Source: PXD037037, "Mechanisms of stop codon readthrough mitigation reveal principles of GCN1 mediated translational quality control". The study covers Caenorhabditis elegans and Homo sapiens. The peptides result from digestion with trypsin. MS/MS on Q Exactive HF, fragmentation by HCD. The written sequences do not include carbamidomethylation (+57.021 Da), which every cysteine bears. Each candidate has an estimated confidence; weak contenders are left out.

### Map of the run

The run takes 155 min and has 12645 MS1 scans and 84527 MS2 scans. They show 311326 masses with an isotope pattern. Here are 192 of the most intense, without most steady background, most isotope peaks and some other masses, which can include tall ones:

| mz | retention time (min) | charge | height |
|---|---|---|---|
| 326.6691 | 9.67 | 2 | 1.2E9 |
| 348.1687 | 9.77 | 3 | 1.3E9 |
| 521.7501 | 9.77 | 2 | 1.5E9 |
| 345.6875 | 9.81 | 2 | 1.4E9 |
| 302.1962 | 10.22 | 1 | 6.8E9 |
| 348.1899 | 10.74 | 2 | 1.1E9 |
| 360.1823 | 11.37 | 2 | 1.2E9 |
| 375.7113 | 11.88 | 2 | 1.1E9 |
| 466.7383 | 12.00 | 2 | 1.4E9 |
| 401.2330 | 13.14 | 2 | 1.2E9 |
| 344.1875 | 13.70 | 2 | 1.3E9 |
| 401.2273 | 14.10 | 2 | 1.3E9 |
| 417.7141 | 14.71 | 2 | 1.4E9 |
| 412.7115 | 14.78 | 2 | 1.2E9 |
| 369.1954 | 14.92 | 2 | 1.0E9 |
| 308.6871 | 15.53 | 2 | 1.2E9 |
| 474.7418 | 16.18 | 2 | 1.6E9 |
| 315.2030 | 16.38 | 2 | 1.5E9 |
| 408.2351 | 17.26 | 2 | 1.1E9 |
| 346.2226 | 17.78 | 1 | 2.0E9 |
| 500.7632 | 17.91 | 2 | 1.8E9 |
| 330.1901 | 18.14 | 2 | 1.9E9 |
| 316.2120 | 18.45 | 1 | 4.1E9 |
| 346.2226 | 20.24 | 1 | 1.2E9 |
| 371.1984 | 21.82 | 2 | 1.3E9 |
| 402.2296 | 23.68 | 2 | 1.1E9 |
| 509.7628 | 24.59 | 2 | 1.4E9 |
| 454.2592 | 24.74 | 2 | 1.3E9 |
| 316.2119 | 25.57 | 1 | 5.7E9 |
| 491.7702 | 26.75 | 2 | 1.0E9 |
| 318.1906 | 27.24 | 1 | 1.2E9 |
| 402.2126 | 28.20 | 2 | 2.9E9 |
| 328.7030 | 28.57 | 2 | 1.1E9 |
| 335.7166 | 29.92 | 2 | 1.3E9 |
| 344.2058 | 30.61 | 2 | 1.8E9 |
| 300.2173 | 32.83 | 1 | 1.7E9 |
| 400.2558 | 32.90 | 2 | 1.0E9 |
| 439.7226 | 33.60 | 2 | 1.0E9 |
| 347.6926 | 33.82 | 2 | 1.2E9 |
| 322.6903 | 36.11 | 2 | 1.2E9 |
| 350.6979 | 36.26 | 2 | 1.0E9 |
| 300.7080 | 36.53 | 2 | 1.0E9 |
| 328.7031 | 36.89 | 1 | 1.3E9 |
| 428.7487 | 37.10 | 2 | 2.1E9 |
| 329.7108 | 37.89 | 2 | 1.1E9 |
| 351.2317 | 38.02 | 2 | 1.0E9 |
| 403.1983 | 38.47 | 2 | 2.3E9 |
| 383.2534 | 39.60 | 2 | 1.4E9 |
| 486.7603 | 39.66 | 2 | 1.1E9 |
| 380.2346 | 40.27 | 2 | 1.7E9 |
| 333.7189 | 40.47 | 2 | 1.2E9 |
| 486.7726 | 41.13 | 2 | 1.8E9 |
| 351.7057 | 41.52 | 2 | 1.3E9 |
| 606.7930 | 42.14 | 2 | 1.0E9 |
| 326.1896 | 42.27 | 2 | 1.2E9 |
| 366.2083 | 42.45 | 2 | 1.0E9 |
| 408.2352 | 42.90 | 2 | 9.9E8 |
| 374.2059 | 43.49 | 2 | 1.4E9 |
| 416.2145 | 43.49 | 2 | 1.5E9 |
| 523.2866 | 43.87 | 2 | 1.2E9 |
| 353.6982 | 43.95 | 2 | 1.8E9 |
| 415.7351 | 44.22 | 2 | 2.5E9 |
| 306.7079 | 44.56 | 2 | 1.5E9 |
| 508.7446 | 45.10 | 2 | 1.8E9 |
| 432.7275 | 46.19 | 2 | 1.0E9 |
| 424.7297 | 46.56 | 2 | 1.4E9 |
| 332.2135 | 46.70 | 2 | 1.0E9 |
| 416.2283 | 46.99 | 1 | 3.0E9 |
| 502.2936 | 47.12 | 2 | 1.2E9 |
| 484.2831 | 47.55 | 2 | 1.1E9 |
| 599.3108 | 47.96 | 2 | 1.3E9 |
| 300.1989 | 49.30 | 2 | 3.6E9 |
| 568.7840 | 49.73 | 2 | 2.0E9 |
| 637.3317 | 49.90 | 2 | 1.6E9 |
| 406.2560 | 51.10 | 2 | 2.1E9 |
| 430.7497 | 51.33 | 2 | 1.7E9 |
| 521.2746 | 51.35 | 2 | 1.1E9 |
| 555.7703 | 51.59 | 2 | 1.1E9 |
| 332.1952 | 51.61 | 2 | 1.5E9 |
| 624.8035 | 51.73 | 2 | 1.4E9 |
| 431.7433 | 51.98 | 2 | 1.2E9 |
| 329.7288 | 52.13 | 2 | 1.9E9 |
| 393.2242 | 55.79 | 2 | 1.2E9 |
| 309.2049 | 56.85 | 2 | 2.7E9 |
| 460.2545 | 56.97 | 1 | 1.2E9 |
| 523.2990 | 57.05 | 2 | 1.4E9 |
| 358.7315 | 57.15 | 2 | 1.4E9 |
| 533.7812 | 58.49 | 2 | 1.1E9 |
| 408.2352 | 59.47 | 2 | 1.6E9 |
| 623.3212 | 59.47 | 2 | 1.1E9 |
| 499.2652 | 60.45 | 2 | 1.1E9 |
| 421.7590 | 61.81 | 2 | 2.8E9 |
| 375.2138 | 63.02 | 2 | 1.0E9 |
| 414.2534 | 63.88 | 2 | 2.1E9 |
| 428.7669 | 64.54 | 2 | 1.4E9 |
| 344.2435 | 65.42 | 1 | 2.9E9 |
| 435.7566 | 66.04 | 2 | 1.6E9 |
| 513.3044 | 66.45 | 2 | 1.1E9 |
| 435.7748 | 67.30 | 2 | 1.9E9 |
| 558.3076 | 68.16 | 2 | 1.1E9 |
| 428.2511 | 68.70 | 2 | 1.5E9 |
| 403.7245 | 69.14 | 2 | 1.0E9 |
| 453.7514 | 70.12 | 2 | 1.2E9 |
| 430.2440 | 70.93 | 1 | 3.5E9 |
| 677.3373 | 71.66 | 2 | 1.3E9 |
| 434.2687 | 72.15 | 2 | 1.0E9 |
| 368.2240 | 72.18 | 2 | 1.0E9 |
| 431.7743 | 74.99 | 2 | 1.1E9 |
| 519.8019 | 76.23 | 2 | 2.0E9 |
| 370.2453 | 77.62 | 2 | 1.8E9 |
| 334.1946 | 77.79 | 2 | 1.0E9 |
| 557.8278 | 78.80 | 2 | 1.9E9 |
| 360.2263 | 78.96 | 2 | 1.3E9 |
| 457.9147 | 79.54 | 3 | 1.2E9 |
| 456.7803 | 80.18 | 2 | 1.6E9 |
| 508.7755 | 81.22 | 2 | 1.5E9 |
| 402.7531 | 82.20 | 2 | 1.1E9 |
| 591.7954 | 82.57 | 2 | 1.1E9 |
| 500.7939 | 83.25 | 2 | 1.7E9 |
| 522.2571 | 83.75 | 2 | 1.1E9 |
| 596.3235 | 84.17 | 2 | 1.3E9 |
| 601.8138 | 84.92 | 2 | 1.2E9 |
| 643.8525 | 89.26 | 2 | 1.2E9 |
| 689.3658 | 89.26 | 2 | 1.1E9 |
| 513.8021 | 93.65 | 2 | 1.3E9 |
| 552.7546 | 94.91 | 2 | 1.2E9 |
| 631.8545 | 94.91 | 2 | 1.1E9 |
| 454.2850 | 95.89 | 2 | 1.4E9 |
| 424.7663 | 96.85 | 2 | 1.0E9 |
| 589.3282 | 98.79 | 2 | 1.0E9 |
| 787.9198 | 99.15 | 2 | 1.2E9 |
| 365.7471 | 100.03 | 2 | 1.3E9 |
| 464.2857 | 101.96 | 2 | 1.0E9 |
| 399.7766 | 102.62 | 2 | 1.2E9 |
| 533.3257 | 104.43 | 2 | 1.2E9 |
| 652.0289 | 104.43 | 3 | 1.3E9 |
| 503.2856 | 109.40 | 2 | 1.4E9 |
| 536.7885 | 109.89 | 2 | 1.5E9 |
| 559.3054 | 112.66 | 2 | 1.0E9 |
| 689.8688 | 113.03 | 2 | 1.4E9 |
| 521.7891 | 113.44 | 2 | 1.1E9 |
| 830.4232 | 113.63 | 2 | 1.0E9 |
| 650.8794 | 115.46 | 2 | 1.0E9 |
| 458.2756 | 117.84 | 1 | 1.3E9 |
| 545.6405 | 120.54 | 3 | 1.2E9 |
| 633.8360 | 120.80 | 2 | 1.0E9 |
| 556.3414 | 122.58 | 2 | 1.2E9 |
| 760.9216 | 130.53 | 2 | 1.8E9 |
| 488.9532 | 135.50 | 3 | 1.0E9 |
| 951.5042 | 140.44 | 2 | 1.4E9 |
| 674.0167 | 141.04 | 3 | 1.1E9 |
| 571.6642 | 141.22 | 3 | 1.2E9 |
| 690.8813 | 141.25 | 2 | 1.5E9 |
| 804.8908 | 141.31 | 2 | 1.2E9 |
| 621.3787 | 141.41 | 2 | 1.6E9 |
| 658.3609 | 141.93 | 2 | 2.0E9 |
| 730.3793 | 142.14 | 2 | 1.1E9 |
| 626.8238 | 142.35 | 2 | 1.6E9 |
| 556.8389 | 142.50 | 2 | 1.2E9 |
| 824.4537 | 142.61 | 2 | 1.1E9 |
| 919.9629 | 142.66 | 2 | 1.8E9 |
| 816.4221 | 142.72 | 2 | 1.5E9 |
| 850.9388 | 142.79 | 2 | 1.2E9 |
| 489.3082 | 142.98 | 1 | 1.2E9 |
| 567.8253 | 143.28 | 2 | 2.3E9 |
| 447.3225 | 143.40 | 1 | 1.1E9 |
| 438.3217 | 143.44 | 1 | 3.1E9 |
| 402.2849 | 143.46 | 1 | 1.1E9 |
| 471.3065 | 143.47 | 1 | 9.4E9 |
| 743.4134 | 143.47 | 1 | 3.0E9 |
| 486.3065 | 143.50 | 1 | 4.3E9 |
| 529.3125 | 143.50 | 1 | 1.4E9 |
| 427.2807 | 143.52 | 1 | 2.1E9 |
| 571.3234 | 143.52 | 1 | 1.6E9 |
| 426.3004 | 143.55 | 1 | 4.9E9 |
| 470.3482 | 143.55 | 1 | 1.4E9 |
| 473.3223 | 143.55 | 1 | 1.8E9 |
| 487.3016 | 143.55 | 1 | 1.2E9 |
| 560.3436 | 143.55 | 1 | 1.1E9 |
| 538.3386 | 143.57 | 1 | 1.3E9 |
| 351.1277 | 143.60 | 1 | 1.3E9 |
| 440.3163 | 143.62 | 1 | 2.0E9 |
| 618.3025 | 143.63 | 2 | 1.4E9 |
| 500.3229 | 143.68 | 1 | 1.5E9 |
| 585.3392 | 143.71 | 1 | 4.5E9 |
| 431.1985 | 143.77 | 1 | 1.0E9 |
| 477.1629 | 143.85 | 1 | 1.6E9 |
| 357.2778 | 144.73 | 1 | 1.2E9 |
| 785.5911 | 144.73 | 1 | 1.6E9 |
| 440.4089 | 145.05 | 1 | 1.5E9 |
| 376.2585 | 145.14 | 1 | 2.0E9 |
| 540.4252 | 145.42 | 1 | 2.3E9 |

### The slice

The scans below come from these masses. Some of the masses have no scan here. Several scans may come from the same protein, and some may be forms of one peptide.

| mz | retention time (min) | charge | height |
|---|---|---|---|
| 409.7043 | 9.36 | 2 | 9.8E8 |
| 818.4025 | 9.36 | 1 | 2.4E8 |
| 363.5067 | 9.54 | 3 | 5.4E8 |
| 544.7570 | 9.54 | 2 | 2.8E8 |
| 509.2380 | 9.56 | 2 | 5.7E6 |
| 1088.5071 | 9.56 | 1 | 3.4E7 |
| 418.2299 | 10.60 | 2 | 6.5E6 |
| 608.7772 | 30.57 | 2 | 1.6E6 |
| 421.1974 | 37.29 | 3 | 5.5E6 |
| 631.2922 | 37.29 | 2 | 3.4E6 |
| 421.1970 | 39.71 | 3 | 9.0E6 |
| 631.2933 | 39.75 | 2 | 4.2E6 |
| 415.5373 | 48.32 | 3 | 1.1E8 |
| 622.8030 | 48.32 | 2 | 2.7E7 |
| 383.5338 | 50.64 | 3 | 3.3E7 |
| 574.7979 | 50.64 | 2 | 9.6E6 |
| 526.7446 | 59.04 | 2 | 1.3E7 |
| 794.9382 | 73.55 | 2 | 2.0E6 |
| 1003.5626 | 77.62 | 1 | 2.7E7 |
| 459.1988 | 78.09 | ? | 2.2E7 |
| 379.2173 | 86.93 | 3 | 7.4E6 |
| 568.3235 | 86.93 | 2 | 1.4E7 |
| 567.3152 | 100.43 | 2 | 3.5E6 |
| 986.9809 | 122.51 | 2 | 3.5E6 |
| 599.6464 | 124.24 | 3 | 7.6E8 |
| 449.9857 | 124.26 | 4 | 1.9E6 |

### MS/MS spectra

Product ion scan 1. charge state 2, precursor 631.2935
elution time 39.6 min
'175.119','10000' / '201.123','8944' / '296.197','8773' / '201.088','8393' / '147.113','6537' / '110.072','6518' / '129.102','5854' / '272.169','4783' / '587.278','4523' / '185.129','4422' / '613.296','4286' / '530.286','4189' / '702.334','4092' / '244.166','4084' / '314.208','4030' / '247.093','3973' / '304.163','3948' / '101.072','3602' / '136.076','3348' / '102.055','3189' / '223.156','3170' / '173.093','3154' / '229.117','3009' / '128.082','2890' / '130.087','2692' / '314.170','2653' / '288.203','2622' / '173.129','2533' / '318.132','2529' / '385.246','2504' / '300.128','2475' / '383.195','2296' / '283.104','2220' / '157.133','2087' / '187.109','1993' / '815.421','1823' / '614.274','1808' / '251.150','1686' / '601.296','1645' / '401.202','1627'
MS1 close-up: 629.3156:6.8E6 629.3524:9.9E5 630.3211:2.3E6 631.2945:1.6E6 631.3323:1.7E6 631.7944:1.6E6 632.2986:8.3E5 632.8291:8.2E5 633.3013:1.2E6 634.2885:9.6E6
Sequence: GNQM[Oxidation]LGN[Deamidated]AHFR (confidence 98%)
Protein: Large ribosomal subunit protein eL13 (rpl-13, P91128)
Peak assignments:
101.072: immonium Q
110.072: immonium H
175.119: y1
283.104: b3-NH3
300.128: b3
530.286: y4
702.334: y6
815.421: y7

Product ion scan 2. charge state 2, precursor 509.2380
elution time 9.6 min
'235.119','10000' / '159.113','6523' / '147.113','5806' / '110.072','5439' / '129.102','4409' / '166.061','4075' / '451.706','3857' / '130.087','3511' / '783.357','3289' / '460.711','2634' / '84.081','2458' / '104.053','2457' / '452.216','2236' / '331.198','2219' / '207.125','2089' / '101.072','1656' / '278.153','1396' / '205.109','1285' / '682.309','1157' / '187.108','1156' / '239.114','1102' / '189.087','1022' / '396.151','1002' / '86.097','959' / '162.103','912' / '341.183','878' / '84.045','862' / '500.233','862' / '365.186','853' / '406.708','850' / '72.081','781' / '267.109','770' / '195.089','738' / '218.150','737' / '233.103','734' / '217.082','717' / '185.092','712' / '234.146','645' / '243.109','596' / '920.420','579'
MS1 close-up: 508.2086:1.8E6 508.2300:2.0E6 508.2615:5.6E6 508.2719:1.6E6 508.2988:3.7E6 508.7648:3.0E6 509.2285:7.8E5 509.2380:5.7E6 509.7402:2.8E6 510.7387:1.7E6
Sequence: PHTTESSMK (confidence 99%)
Protein: Large ribosomal subunit protein uL23B (rpl-23A.2, Q20647)
Peak assignments:
84.045: immonium E-H2O
84.081: immonium K-NH3
104.053: immonium M
110.072: immonium H
129.102: y1-H2O
130.087: y1-NH3
147.113: y1
189.087: internal-ES-CO
207.125: a2
217.082: internal-ES
235.119: b2
239.114: internal-HT
278.153: y2
365.186: y3
451.706: y8-H2O++
452.216: y4
460.711: y8++
500.233: prec-H2O++
682.309: y6
783.357: y7
920.420: y8

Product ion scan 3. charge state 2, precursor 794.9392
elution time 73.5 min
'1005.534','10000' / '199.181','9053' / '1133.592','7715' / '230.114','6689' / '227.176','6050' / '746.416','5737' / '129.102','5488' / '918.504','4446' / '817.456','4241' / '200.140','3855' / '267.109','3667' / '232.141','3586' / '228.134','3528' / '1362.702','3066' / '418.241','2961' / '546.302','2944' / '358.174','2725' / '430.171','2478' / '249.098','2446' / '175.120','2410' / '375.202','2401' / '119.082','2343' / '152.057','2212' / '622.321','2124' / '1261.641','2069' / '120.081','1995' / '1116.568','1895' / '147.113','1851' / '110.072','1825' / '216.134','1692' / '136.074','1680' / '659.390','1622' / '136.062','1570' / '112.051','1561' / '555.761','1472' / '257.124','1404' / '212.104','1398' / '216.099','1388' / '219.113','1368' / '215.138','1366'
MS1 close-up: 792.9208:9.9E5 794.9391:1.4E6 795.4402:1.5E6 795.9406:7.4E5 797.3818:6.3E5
Sequence: LITQQSTASIQSVGR (confidence 99%)
Protein: Sodium/potassium-transporting ATPase subunit beta (nkb-2, Q9XUG9)
Peak assignments:
175.120: y1
199.181: a2
212.104: internal-TQ-H2O
215.138: internal-IT
216.099: internal-QS
227.176: b2
230.114: internal-TQ
232.141: y2
257.124: internal-QQ
358.174: internal-TQQ
418.241: y4
546.302: y5
622.321: y12-H2O++
659.390: y6
746.416: y7
817.456: y8
918.504: y9
1005.534: y10
1116.568: y11-NH3
1133.592: y11
1261.641: y12
1362.702: y13

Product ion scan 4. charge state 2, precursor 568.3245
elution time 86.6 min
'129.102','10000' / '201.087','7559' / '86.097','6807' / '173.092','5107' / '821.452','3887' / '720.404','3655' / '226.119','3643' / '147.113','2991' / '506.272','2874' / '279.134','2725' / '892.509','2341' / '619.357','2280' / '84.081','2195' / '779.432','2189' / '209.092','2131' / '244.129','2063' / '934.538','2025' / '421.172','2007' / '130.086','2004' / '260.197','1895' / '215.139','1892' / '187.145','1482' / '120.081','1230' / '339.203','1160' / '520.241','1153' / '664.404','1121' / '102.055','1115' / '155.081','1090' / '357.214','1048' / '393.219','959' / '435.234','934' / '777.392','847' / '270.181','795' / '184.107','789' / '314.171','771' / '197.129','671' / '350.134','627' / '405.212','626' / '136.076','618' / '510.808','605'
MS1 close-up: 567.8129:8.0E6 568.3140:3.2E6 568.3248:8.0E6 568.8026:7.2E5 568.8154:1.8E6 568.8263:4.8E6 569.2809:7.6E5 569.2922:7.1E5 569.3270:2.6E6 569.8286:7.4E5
Sequence: DKLDSFAVIK (confidence 99%)
Protein: Large ribosomal subunit protein uL23B (rpl-23A.2, Q20647)
Peak assignments:
84.081: immonium K-NH3
86.097: immonium L/I
120.081: immonium F
129.102: y1-H2O
130.086: y1-NH3
147.113: y1
226.119: b2-H2O
244.129: b2
260.197: y2
339.203: b3-H2O
350.134: internal-DSF
357.214: b3
405.212: internal-SFAV
421.172: internal-DSFA
510.808: y9++
664.404: y6
779.432: y7
892.509: y8

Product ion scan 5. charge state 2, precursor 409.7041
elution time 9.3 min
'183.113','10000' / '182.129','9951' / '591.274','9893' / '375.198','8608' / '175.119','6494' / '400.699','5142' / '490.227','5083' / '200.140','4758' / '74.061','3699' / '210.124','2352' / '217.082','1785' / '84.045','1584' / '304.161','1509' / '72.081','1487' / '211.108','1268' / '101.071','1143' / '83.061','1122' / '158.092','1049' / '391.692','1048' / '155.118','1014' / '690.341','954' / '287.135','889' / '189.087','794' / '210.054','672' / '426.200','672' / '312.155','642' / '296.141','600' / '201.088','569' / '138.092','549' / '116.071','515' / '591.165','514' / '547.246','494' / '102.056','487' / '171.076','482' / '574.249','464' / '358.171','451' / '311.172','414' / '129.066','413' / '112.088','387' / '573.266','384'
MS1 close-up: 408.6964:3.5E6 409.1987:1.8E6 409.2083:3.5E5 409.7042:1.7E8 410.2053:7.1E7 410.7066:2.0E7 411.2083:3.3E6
Sequence: QVTDAER (confidence 99%)
Protein: Large ribosomal subunit protein eL13 (rpl-13, P91128)
Peak assignments:
72.081: immonium V
74.061: immonium T
84.045: immonium E-H2O
101.071: a1
102.056: immonium E
112.088: immonium R-NH3
158.092: y1-NH3
175.119: y1
189.087: internal-TD-CO
200.140: a2
201.088: internal-AE
210.124: b2-H2O
211.108: b2-NH3
217.082: internal-TD
287.135: y2-NH3
296.141: y5++
304.161: y2
311.172: b3-H2O
312.155: b3-NH3
358.171: y3-NH3
375.198: y3
400.699: prec-H2O++
426.200: b4-H2O
490.227: y4
573.266: y5-H2O
574.249: y5-NH3
591.274: y5
690.341: y6

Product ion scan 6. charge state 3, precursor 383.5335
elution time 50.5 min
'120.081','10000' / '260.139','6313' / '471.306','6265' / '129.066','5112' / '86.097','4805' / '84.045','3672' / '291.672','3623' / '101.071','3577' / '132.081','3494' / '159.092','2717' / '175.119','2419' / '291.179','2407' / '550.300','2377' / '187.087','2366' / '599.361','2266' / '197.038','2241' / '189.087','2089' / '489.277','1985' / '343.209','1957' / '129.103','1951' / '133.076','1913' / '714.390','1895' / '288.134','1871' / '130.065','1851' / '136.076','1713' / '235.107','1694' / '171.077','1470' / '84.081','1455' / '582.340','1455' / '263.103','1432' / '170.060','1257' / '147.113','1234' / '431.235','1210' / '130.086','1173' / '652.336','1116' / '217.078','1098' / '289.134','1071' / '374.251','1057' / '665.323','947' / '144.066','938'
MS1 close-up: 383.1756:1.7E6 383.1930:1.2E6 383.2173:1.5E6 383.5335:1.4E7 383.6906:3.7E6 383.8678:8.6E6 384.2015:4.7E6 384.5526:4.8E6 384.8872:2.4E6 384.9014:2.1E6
Sequence: TWFDQPARK (confidence 99%)
Protein: Large ribosomal subunit protein eL13 (rpl-13, P91128)
Peak assignments:
84.045: immonium Q-NH3
84.081: immonium K-NH3
101.071: immonium Q
120.081: immonium F
129.103: y1-H2O
130.086: y1-NH3
147.113: y1
159.092: immonium W
235.107: internal-FD-CO
260.139: a2
263.103: internal-FD
288.134: b2
291.672: y5-NH3++
374.251: y3
431.235: y7++
471.306: y4
582.340: y5-NH3
599.361: y5
714.390: y6

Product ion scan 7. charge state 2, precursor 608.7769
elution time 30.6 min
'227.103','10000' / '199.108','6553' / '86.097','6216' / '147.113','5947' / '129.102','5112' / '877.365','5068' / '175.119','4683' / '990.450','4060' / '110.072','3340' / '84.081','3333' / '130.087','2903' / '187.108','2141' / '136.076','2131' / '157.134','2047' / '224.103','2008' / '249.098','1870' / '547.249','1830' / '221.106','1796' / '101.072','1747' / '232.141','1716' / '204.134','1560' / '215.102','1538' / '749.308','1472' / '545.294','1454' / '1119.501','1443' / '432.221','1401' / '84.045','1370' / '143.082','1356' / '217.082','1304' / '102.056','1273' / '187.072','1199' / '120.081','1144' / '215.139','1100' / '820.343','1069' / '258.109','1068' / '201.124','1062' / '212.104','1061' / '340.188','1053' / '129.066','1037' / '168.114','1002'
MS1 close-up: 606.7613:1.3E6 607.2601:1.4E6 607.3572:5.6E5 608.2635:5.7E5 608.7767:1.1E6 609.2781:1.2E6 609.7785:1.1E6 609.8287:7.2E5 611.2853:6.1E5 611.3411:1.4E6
Sequence: PEIGASDDAEGR (confidence 99%)
Protein: alpha-1,2-Mannosidase (mans-1, P90787)
Peak assignments:
84.045: immonium E-H2O
86.097: immonium L/I
101.072: internal-GA-CO
102.056: immonium E
129.066: internal-GA
175.119: y1
187.072: internal-DA
199.108: a2
227.103: b2
232.141: y2
258.109: internal-AEG
340.188: b3
432.221: y4
547.249: y5
749.308: y7
820.343: y8
877.365: y9
990.450: y10
1119.501: y11

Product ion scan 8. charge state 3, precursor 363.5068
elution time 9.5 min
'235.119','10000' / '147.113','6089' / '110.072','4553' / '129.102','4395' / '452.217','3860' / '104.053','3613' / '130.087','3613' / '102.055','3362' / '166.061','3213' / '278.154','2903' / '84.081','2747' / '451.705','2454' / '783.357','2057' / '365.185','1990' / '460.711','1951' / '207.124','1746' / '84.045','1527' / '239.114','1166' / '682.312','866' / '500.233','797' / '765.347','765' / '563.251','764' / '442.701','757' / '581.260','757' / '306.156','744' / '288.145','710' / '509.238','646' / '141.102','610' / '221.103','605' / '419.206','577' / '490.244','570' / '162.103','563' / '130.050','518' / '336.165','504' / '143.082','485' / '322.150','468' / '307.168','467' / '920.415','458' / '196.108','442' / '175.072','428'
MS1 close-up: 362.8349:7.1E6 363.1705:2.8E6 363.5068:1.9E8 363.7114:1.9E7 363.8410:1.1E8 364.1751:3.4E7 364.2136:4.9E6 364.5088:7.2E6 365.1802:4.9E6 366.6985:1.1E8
Compared with scan 2, this peptide measures about 71.04 Da heavier. The two peak together, so the shorter may have broken off the longer in the ion source. Recurring here: scan 2's y1, y2, y3, y4, y6, y7, y8 and y8++. Moved by the same mass: scan 2's b2 to 306.156 (b3 here).
Sequence: APHTTESSMK (confidence 99%)
Protein: Large ribosomal subunit protein uL23B (rpl-23A.2, Q20647)
Peak assignments:
84.045: immonium E-H2O
84.081: immonium K-NH3
102.055: immonium E
104.053: immonium M
110.072: immonium H
129.102: y1-H2O
130.087: y1-NH3
141.102: a2
147.113: y1
175.072: internal-SS
207.124: internal-PH-CO
221.103: internal-HT-H2O
235.119: internal-PH
239.114: internal-HT
278.154: y2
288.145: b3-H2O
306.156: b3
336.165: internal-PHT
365.185: y3
451.705: y8-H2O++
452.217: y4
460.711: y8++
490.244: b5-H2O
500.233: y9-H2O++
509.238: y9++
563.251: y5-H2O
581.260: y5
682.312: y6
765.347: y7-H2O
783.357: y7
920.415: y8

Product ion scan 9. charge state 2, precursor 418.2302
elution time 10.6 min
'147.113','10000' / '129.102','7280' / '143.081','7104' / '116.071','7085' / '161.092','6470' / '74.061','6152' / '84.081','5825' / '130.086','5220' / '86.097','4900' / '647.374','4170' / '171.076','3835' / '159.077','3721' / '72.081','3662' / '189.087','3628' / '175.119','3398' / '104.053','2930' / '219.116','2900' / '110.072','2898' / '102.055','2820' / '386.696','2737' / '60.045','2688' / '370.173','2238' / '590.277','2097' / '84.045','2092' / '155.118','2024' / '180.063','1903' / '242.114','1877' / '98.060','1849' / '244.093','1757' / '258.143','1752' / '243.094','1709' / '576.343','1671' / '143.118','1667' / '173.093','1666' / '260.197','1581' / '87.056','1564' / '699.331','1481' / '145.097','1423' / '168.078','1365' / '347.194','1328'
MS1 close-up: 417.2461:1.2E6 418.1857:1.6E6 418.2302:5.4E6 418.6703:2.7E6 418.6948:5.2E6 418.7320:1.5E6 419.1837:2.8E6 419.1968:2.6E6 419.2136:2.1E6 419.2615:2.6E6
Sequence: STANTTIK (confidence 99%)
Protein: Sodium/potassium-transporting ATPase subunit beta (nkb-2, Q9XUG9)
Peak assignments:
60.045: a1
74.061: immonium T
84.081: immonium K-NH3
86.097: immonium L/I
87.056: immonium N
129.102: y1-H2O
130.086: y1-NH3
147.113: y1
161.092: a2
171.076: b2-H2O
189.087: b2
242.114: b3-H2O
260.197: y2
647.374: y6

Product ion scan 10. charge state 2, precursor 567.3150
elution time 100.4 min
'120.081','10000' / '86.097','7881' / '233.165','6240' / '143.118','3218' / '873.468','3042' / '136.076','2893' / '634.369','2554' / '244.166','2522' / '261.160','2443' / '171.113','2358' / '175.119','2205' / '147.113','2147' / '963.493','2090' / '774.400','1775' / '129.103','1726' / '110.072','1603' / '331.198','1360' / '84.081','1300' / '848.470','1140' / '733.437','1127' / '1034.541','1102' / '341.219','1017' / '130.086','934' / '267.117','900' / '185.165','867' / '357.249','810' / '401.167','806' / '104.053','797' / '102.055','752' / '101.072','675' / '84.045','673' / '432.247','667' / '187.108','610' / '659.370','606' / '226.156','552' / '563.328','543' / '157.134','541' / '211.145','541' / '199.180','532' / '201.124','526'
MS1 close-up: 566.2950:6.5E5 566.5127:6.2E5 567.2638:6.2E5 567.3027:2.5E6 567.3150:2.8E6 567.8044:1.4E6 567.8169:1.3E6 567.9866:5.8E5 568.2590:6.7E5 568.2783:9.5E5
Sequence: FLVDNLTSPK (confidence 99%)
Protein: UBC core domain-containing protein (ubc-6, Q18931)
Peak assignments:
84.081: immonium K-NH3
86.097: immonium L/I
120.081: immonium F
129.103: y1-H2O
130.086: y1-NH3
147.113: y1
226.156: y2-H2O
233.165: a2
244.166: y2
261.160: b2
331.198: y3
432.247: y4
659.370: y6
774.400: y7
873.468: y8
Probably co-isolated: VADDVAQFIR, 2+, precursor 567.30. Ions: b2 171.113, y1 175.119, b4 401.167, y4 563.328, y5 634.369, y6 733.437, y8 963.493

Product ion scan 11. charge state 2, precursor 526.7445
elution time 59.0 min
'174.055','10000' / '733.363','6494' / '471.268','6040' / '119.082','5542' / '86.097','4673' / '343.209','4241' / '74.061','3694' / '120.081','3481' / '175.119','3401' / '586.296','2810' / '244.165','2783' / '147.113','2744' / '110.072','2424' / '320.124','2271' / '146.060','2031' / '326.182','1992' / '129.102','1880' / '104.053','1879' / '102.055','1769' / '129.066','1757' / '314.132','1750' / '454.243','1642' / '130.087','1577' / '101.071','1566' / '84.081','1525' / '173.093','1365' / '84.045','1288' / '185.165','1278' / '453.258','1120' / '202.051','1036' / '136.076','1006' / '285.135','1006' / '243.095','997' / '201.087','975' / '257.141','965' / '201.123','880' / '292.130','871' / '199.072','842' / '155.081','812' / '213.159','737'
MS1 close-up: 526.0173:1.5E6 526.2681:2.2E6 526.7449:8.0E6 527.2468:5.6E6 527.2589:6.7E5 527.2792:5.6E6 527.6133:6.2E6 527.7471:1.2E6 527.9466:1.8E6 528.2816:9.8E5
Sequence: TW[Dioxidation]FDQPAR (confidence 90%)
Protein: Large ribosomal subunit protein eL13 (rpl-13, P91128)
Peak assignments:
74.061: a1
84.045: immonium Q-NH3
101.071: immonium Q
120.081: immonium F
175.119: y1
285.135: y5-NH3++
292.130: a2
320.124: b2
326.182: y3-NH3
343.209: y3
453.258: y4-H2O
454.243: y4-NH3
471.268: y4
586.296: y5
733.363: y6

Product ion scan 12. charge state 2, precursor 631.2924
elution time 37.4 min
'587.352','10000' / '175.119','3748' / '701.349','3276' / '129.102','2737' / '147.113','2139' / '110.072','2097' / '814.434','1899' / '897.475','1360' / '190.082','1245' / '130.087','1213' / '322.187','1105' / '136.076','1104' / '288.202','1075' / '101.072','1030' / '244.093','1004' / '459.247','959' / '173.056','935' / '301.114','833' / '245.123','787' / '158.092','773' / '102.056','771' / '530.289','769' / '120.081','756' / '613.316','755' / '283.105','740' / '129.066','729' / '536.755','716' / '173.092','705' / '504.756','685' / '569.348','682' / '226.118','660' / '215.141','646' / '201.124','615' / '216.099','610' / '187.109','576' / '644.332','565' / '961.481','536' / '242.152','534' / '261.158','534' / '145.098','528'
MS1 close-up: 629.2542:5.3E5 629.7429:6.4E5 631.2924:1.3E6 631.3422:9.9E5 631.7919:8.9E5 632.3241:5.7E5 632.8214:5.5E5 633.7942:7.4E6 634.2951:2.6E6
Sequence: GN[Deamidated]QM[Oxidation]LGNAHFR (confidence 95%)
Protein: Large ribosomal subunit protein eL13 (rpl-13, P91128)
Peak assignments:
101.072: immonium Q
110.072: immonium H
120.081: immonium F
158.092: y1-NH3
173.056: b2
175.119: y1
283.105: b3-H2O
301.114: b3
322.187: y2
459.247: y3
530.289: y4
536.755: y9-NH3++
644.332: y5
701.349: y6
814.434: y7
897.475: y8-CH4SO

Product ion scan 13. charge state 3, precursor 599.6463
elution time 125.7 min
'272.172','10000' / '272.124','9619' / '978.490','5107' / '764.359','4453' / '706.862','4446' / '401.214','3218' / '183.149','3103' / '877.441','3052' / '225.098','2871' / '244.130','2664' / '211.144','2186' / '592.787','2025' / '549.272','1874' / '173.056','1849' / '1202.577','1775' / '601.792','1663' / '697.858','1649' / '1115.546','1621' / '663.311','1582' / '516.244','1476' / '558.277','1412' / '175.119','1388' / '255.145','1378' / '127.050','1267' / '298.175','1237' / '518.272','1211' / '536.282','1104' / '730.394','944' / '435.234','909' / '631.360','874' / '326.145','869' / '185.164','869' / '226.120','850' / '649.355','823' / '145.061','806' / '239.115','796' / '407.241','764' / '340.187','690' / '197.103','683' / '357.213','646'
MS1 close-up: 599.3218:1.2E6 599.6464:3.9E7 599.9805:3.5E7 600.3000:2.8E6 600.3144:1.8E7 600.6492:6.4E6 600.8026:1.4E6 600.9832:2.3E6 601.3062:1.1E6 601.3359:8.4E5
Sequence: GDVLPLSHTITFDEPR (confidence 99%)
Protein: Large ribosomal subunit protein eL13 (rpl-13, P91128)
Peak assignments:
145.061: a2
173.056: b2
175.119: y1
183.149: internal-LP-CO
197.103: internal-SH-CO
211.144: internal-LP
225.098: internal-SH
239.115: internal-HT
244.130: a3
255.145: y2-NH3
272.124: b3
272.172: y2
298.175: internal-PLS
326.145: internal-SHT
401.214: y3
435.234: internal-PLSH
516.244: y4
536.282: internal-PLSHT
549.272: y9-H2O++
558.277: y9++
592.787: y10-H2O++
601.792: y10++
663.311: y5
697.858: y12-H2O++
706.862: y12++
764.359: y6
877.441: y7
978.490: y8
1115.546: y9
1202.577: y10

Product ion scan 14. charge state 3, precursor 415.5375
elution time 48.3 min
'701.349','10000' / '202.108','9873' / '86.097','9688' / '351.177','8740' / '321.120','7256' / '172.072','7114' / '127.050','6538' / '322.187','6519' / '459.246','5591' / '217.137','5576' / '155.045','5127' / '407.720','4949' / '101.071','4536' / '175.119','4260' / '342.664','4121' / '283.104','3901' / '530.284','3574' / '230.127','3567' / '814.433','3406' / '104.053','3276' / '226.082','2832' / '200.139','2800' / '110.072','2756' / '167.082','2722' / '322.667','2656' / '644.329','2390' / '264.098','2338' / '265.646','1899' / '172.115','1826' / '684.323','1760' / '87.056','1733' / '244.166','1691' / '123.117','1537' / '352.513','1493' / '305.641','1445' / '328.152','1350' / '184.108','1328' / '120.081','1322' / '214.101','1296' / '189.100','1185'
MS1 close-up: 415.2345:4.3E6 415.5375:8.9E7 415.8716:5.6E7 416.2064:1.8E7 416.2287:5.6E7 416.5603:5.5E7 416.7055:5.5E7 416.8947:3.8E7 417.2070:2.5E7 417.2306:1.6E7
Compared with scan 12, the neutral mass is about 16.98 Da lighter. Shared peaks include scan 12's y1, y2, y3, y4, y5, y6 and y7.
Sequence: GNQMLGNAHFR (confidence 99%)
Protein: Large ribosomal subunit protein eL13 (rpl-13, P91128)
Peak assignments:
86.097: immonium L/I
87.056: immonium N
101.071: immonium Q
104.053: immonium M
110.072: immonium H
120.081: immonium F
155.045: b2-NH3
172.072: b2
175.119: y1
230.127: y3++
265.646: y4++
283.104: b3-NH3
322.187: y2
322.667: y5++
342.664: y6-NH3++
351.177: y6++
407.720: y7++
459.246: y3
530.284: y4
644.329: y5
684.323: y6-NH3
701.349: y6
814.433: y7

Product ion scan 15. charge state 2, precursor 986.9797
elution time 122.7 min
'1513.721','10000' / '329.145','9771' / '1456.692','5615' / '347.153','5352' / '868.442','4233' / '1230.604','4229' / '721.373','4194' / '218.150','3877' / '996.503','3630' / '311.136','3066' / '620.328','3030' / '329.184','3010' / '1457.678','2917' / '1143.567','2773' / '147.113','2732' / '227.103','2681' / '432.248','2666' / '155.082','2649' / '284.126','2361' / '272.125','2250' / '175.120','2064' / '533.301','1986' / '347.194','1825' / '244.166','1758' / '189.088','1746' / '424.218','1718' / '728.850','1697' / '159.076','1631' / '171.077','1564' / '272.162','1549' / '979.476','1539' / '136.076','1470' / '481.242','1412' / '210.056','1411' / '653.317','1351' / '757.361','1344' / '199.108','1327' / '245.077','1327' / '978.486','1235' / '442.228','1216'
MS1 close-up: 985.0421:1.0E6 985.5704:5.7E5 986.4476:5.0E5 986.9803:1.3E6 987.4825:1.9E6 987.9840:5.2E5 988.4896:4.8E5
Sequence: STTGIGPESFQFTSSVEAK (confidence 99%)
Protein: alpha-1,2-Mannosidase (mans-1, P90787)
Peak assignments:
147.113: y1
155.082: internal-GP
159.076: internal-TG
171.077: b2-H2O
189.088: b2
199.108: internal-PE-CO
218.150: y2
227.103: internal-PE
272.125: b3-H2O
272.162: internal-TGI
284.126: internal-GPE
329.145: b4-H2O
329.184: y3-H2O
347.153: b4
347.194: y3
442.228: b5-H2O
533.301: y5
620.328: y6
721.373: y7
728.850: y13++
757.361: y14++
868.442: y8
978.486: y9-H2O
979.476: y9-NH3
996.503: y9
1143.567: y10
1230.604: y11
1456.692: y13
1513.721: y14

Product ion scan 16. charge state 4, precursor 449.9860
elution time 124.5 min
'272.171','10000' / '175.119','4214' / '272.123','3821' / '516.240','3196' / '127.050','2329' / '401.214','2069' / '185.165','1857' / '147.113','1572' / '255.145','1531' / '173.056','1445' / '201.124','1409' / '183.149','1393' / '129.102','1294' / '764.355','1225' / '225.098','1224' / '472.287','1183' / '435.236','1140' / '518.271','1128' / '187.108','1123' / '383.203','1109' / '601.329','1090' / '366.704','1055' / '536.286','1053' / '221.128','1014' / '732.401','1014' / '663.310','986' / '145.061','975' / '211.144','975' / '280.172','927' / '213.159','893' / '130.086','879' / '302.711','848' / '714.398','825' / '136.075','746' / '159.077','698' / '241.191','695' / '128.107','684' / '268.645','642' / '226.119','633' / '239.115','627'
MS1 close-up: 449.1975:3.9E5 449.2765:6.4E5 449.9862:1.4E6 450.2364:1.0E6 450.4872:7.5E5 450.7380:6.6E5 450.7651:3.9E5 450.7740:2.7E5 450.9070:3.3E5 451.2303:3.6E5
Same neutral mass as scan 13, in a different charge state. Shared peaks include scan 13's b2, b3, y1, y2, y3, y4, y5 and y6.
Sequence: GDVLPLSHTITFDEPR (confidence 99%)
Protein: Large ribosomal subunit protein eL13 (rpl-13, P91128)
Peak assignments:
145.061: a2
173.056: b2
175.119: y1
183.149: internal-LP-CO
185.165: internal-VL-CO
201.124: internal-LS
211.144: internal-LP
213.159: internal-VL
225.098: internal-SH
239.115: internal-HT
255.145: y2-NH3
272.123: b3
272.171: y2
383.203: y3-H2O
401.214: y3
435.236: internal-PLSH
516.240: y4
536.286: internal-PLSHT
663.310: y5
764.355: y6

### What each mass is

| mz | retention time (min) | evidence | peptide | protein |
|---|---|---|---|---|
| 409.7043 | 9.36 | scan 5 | QVTDAER | rpl-13 |
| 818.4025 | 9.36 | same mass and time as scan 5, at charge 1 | QVTDAER | rpl-13 |
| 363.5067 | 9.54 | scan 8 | APHTTESSMK | rpl-23A.2 |
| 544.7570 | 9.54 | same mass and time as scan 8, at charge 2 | APHTTESSMK | rpl-23A.2 |
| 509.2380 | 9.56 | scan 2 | PHTTESSMK | rpl-23A.2 |
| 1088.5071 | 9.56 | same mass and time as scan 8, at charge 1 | APHTTESSMK | rpl-23A.2 |
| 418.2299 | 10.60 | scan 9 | STANTTIK | nkb-2 |
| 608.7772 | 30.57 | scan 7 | PEIGASDDAEGR | mans-1 |
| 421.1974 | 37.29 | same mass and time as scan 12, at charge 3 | GN[Deamidated]QM[Oxidation]LGNAHFR | rpl-13 |
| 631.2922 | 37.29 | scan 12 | GN[Deamidated]QM[Oxidation]LGNAHFR | rpl-13 |
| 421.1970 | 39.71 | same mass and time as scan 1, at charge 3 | GNQM[Oxidation]LGN[Deamidated]AHFR | rpl-13 |
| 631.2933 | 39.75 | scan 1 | GNQM[Oxidation]LGN[Deamidated]AHFR | rpl-13 |
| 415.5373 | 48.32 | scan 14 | GNQMLGNAHFR | rpl-13 |
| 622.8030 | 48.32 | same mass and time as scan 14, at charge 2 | GNQMLGNAHFR | rpl-13 |
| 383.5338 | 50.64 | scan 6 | TWFDQPARK | rpl-13 |
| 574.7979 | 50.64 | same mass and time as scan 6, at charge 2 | TWFDQPARK | rpl-13 |
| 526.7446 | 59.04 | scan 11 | TW[Dioxidation]FDQPAR | rpl-13 |
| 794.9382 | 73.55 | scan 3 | LITQQSTASIQSVGR | nkb-2 |
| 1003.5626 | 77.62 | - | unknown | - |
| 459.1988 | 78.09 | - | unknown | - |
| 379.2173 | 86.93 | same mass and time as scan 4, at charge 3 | DKLDSFAVIK | rpl-23A.2 |
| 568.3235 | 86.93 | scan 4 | DKLDSFAVIK | rpl-23A.2 |
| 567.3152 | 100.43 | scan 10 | FLVDNLTSPK | ubc-6 |
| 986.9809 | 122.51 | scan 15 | STTGIGPESFQFTSSVEAK | mans-1 |
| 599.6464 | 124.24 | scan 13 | GDVLPLSHTITFDEPR | rpl-13 |
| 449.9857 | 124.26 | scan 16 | GDVLPLSHTITFDEPR | rpl-13 |

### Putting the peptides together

- Scans 1, 5, 6, 11, 12, 13, 14 and 16: 5 peptides of Large ribosomal subunit protein eL13 (rpl-13, P91128). These scans cover residues 5-15, 24-32 and 152-174 of its 207 residues.
- Scans 2, 4 and 8: 3 peptides of Large ribosomal subunit protein uL23B (rpl-23A.2, Q20647). These scans cover residues 59-78 of its 146 residues.
- Scans 3 and 9: 2 peptides of Sodium/potassium-transporting ATPase subunit beta (nkb-2, Q9XUG9). These scans cover residues 56-63 and 71-85 of its 374 residues.
- Scans 7 and 15: 2 peptides of alpha-1,2-Mannosidase (mans-1, P90787). These scans cover residues 78-89 and 413-431 of its 540 residues.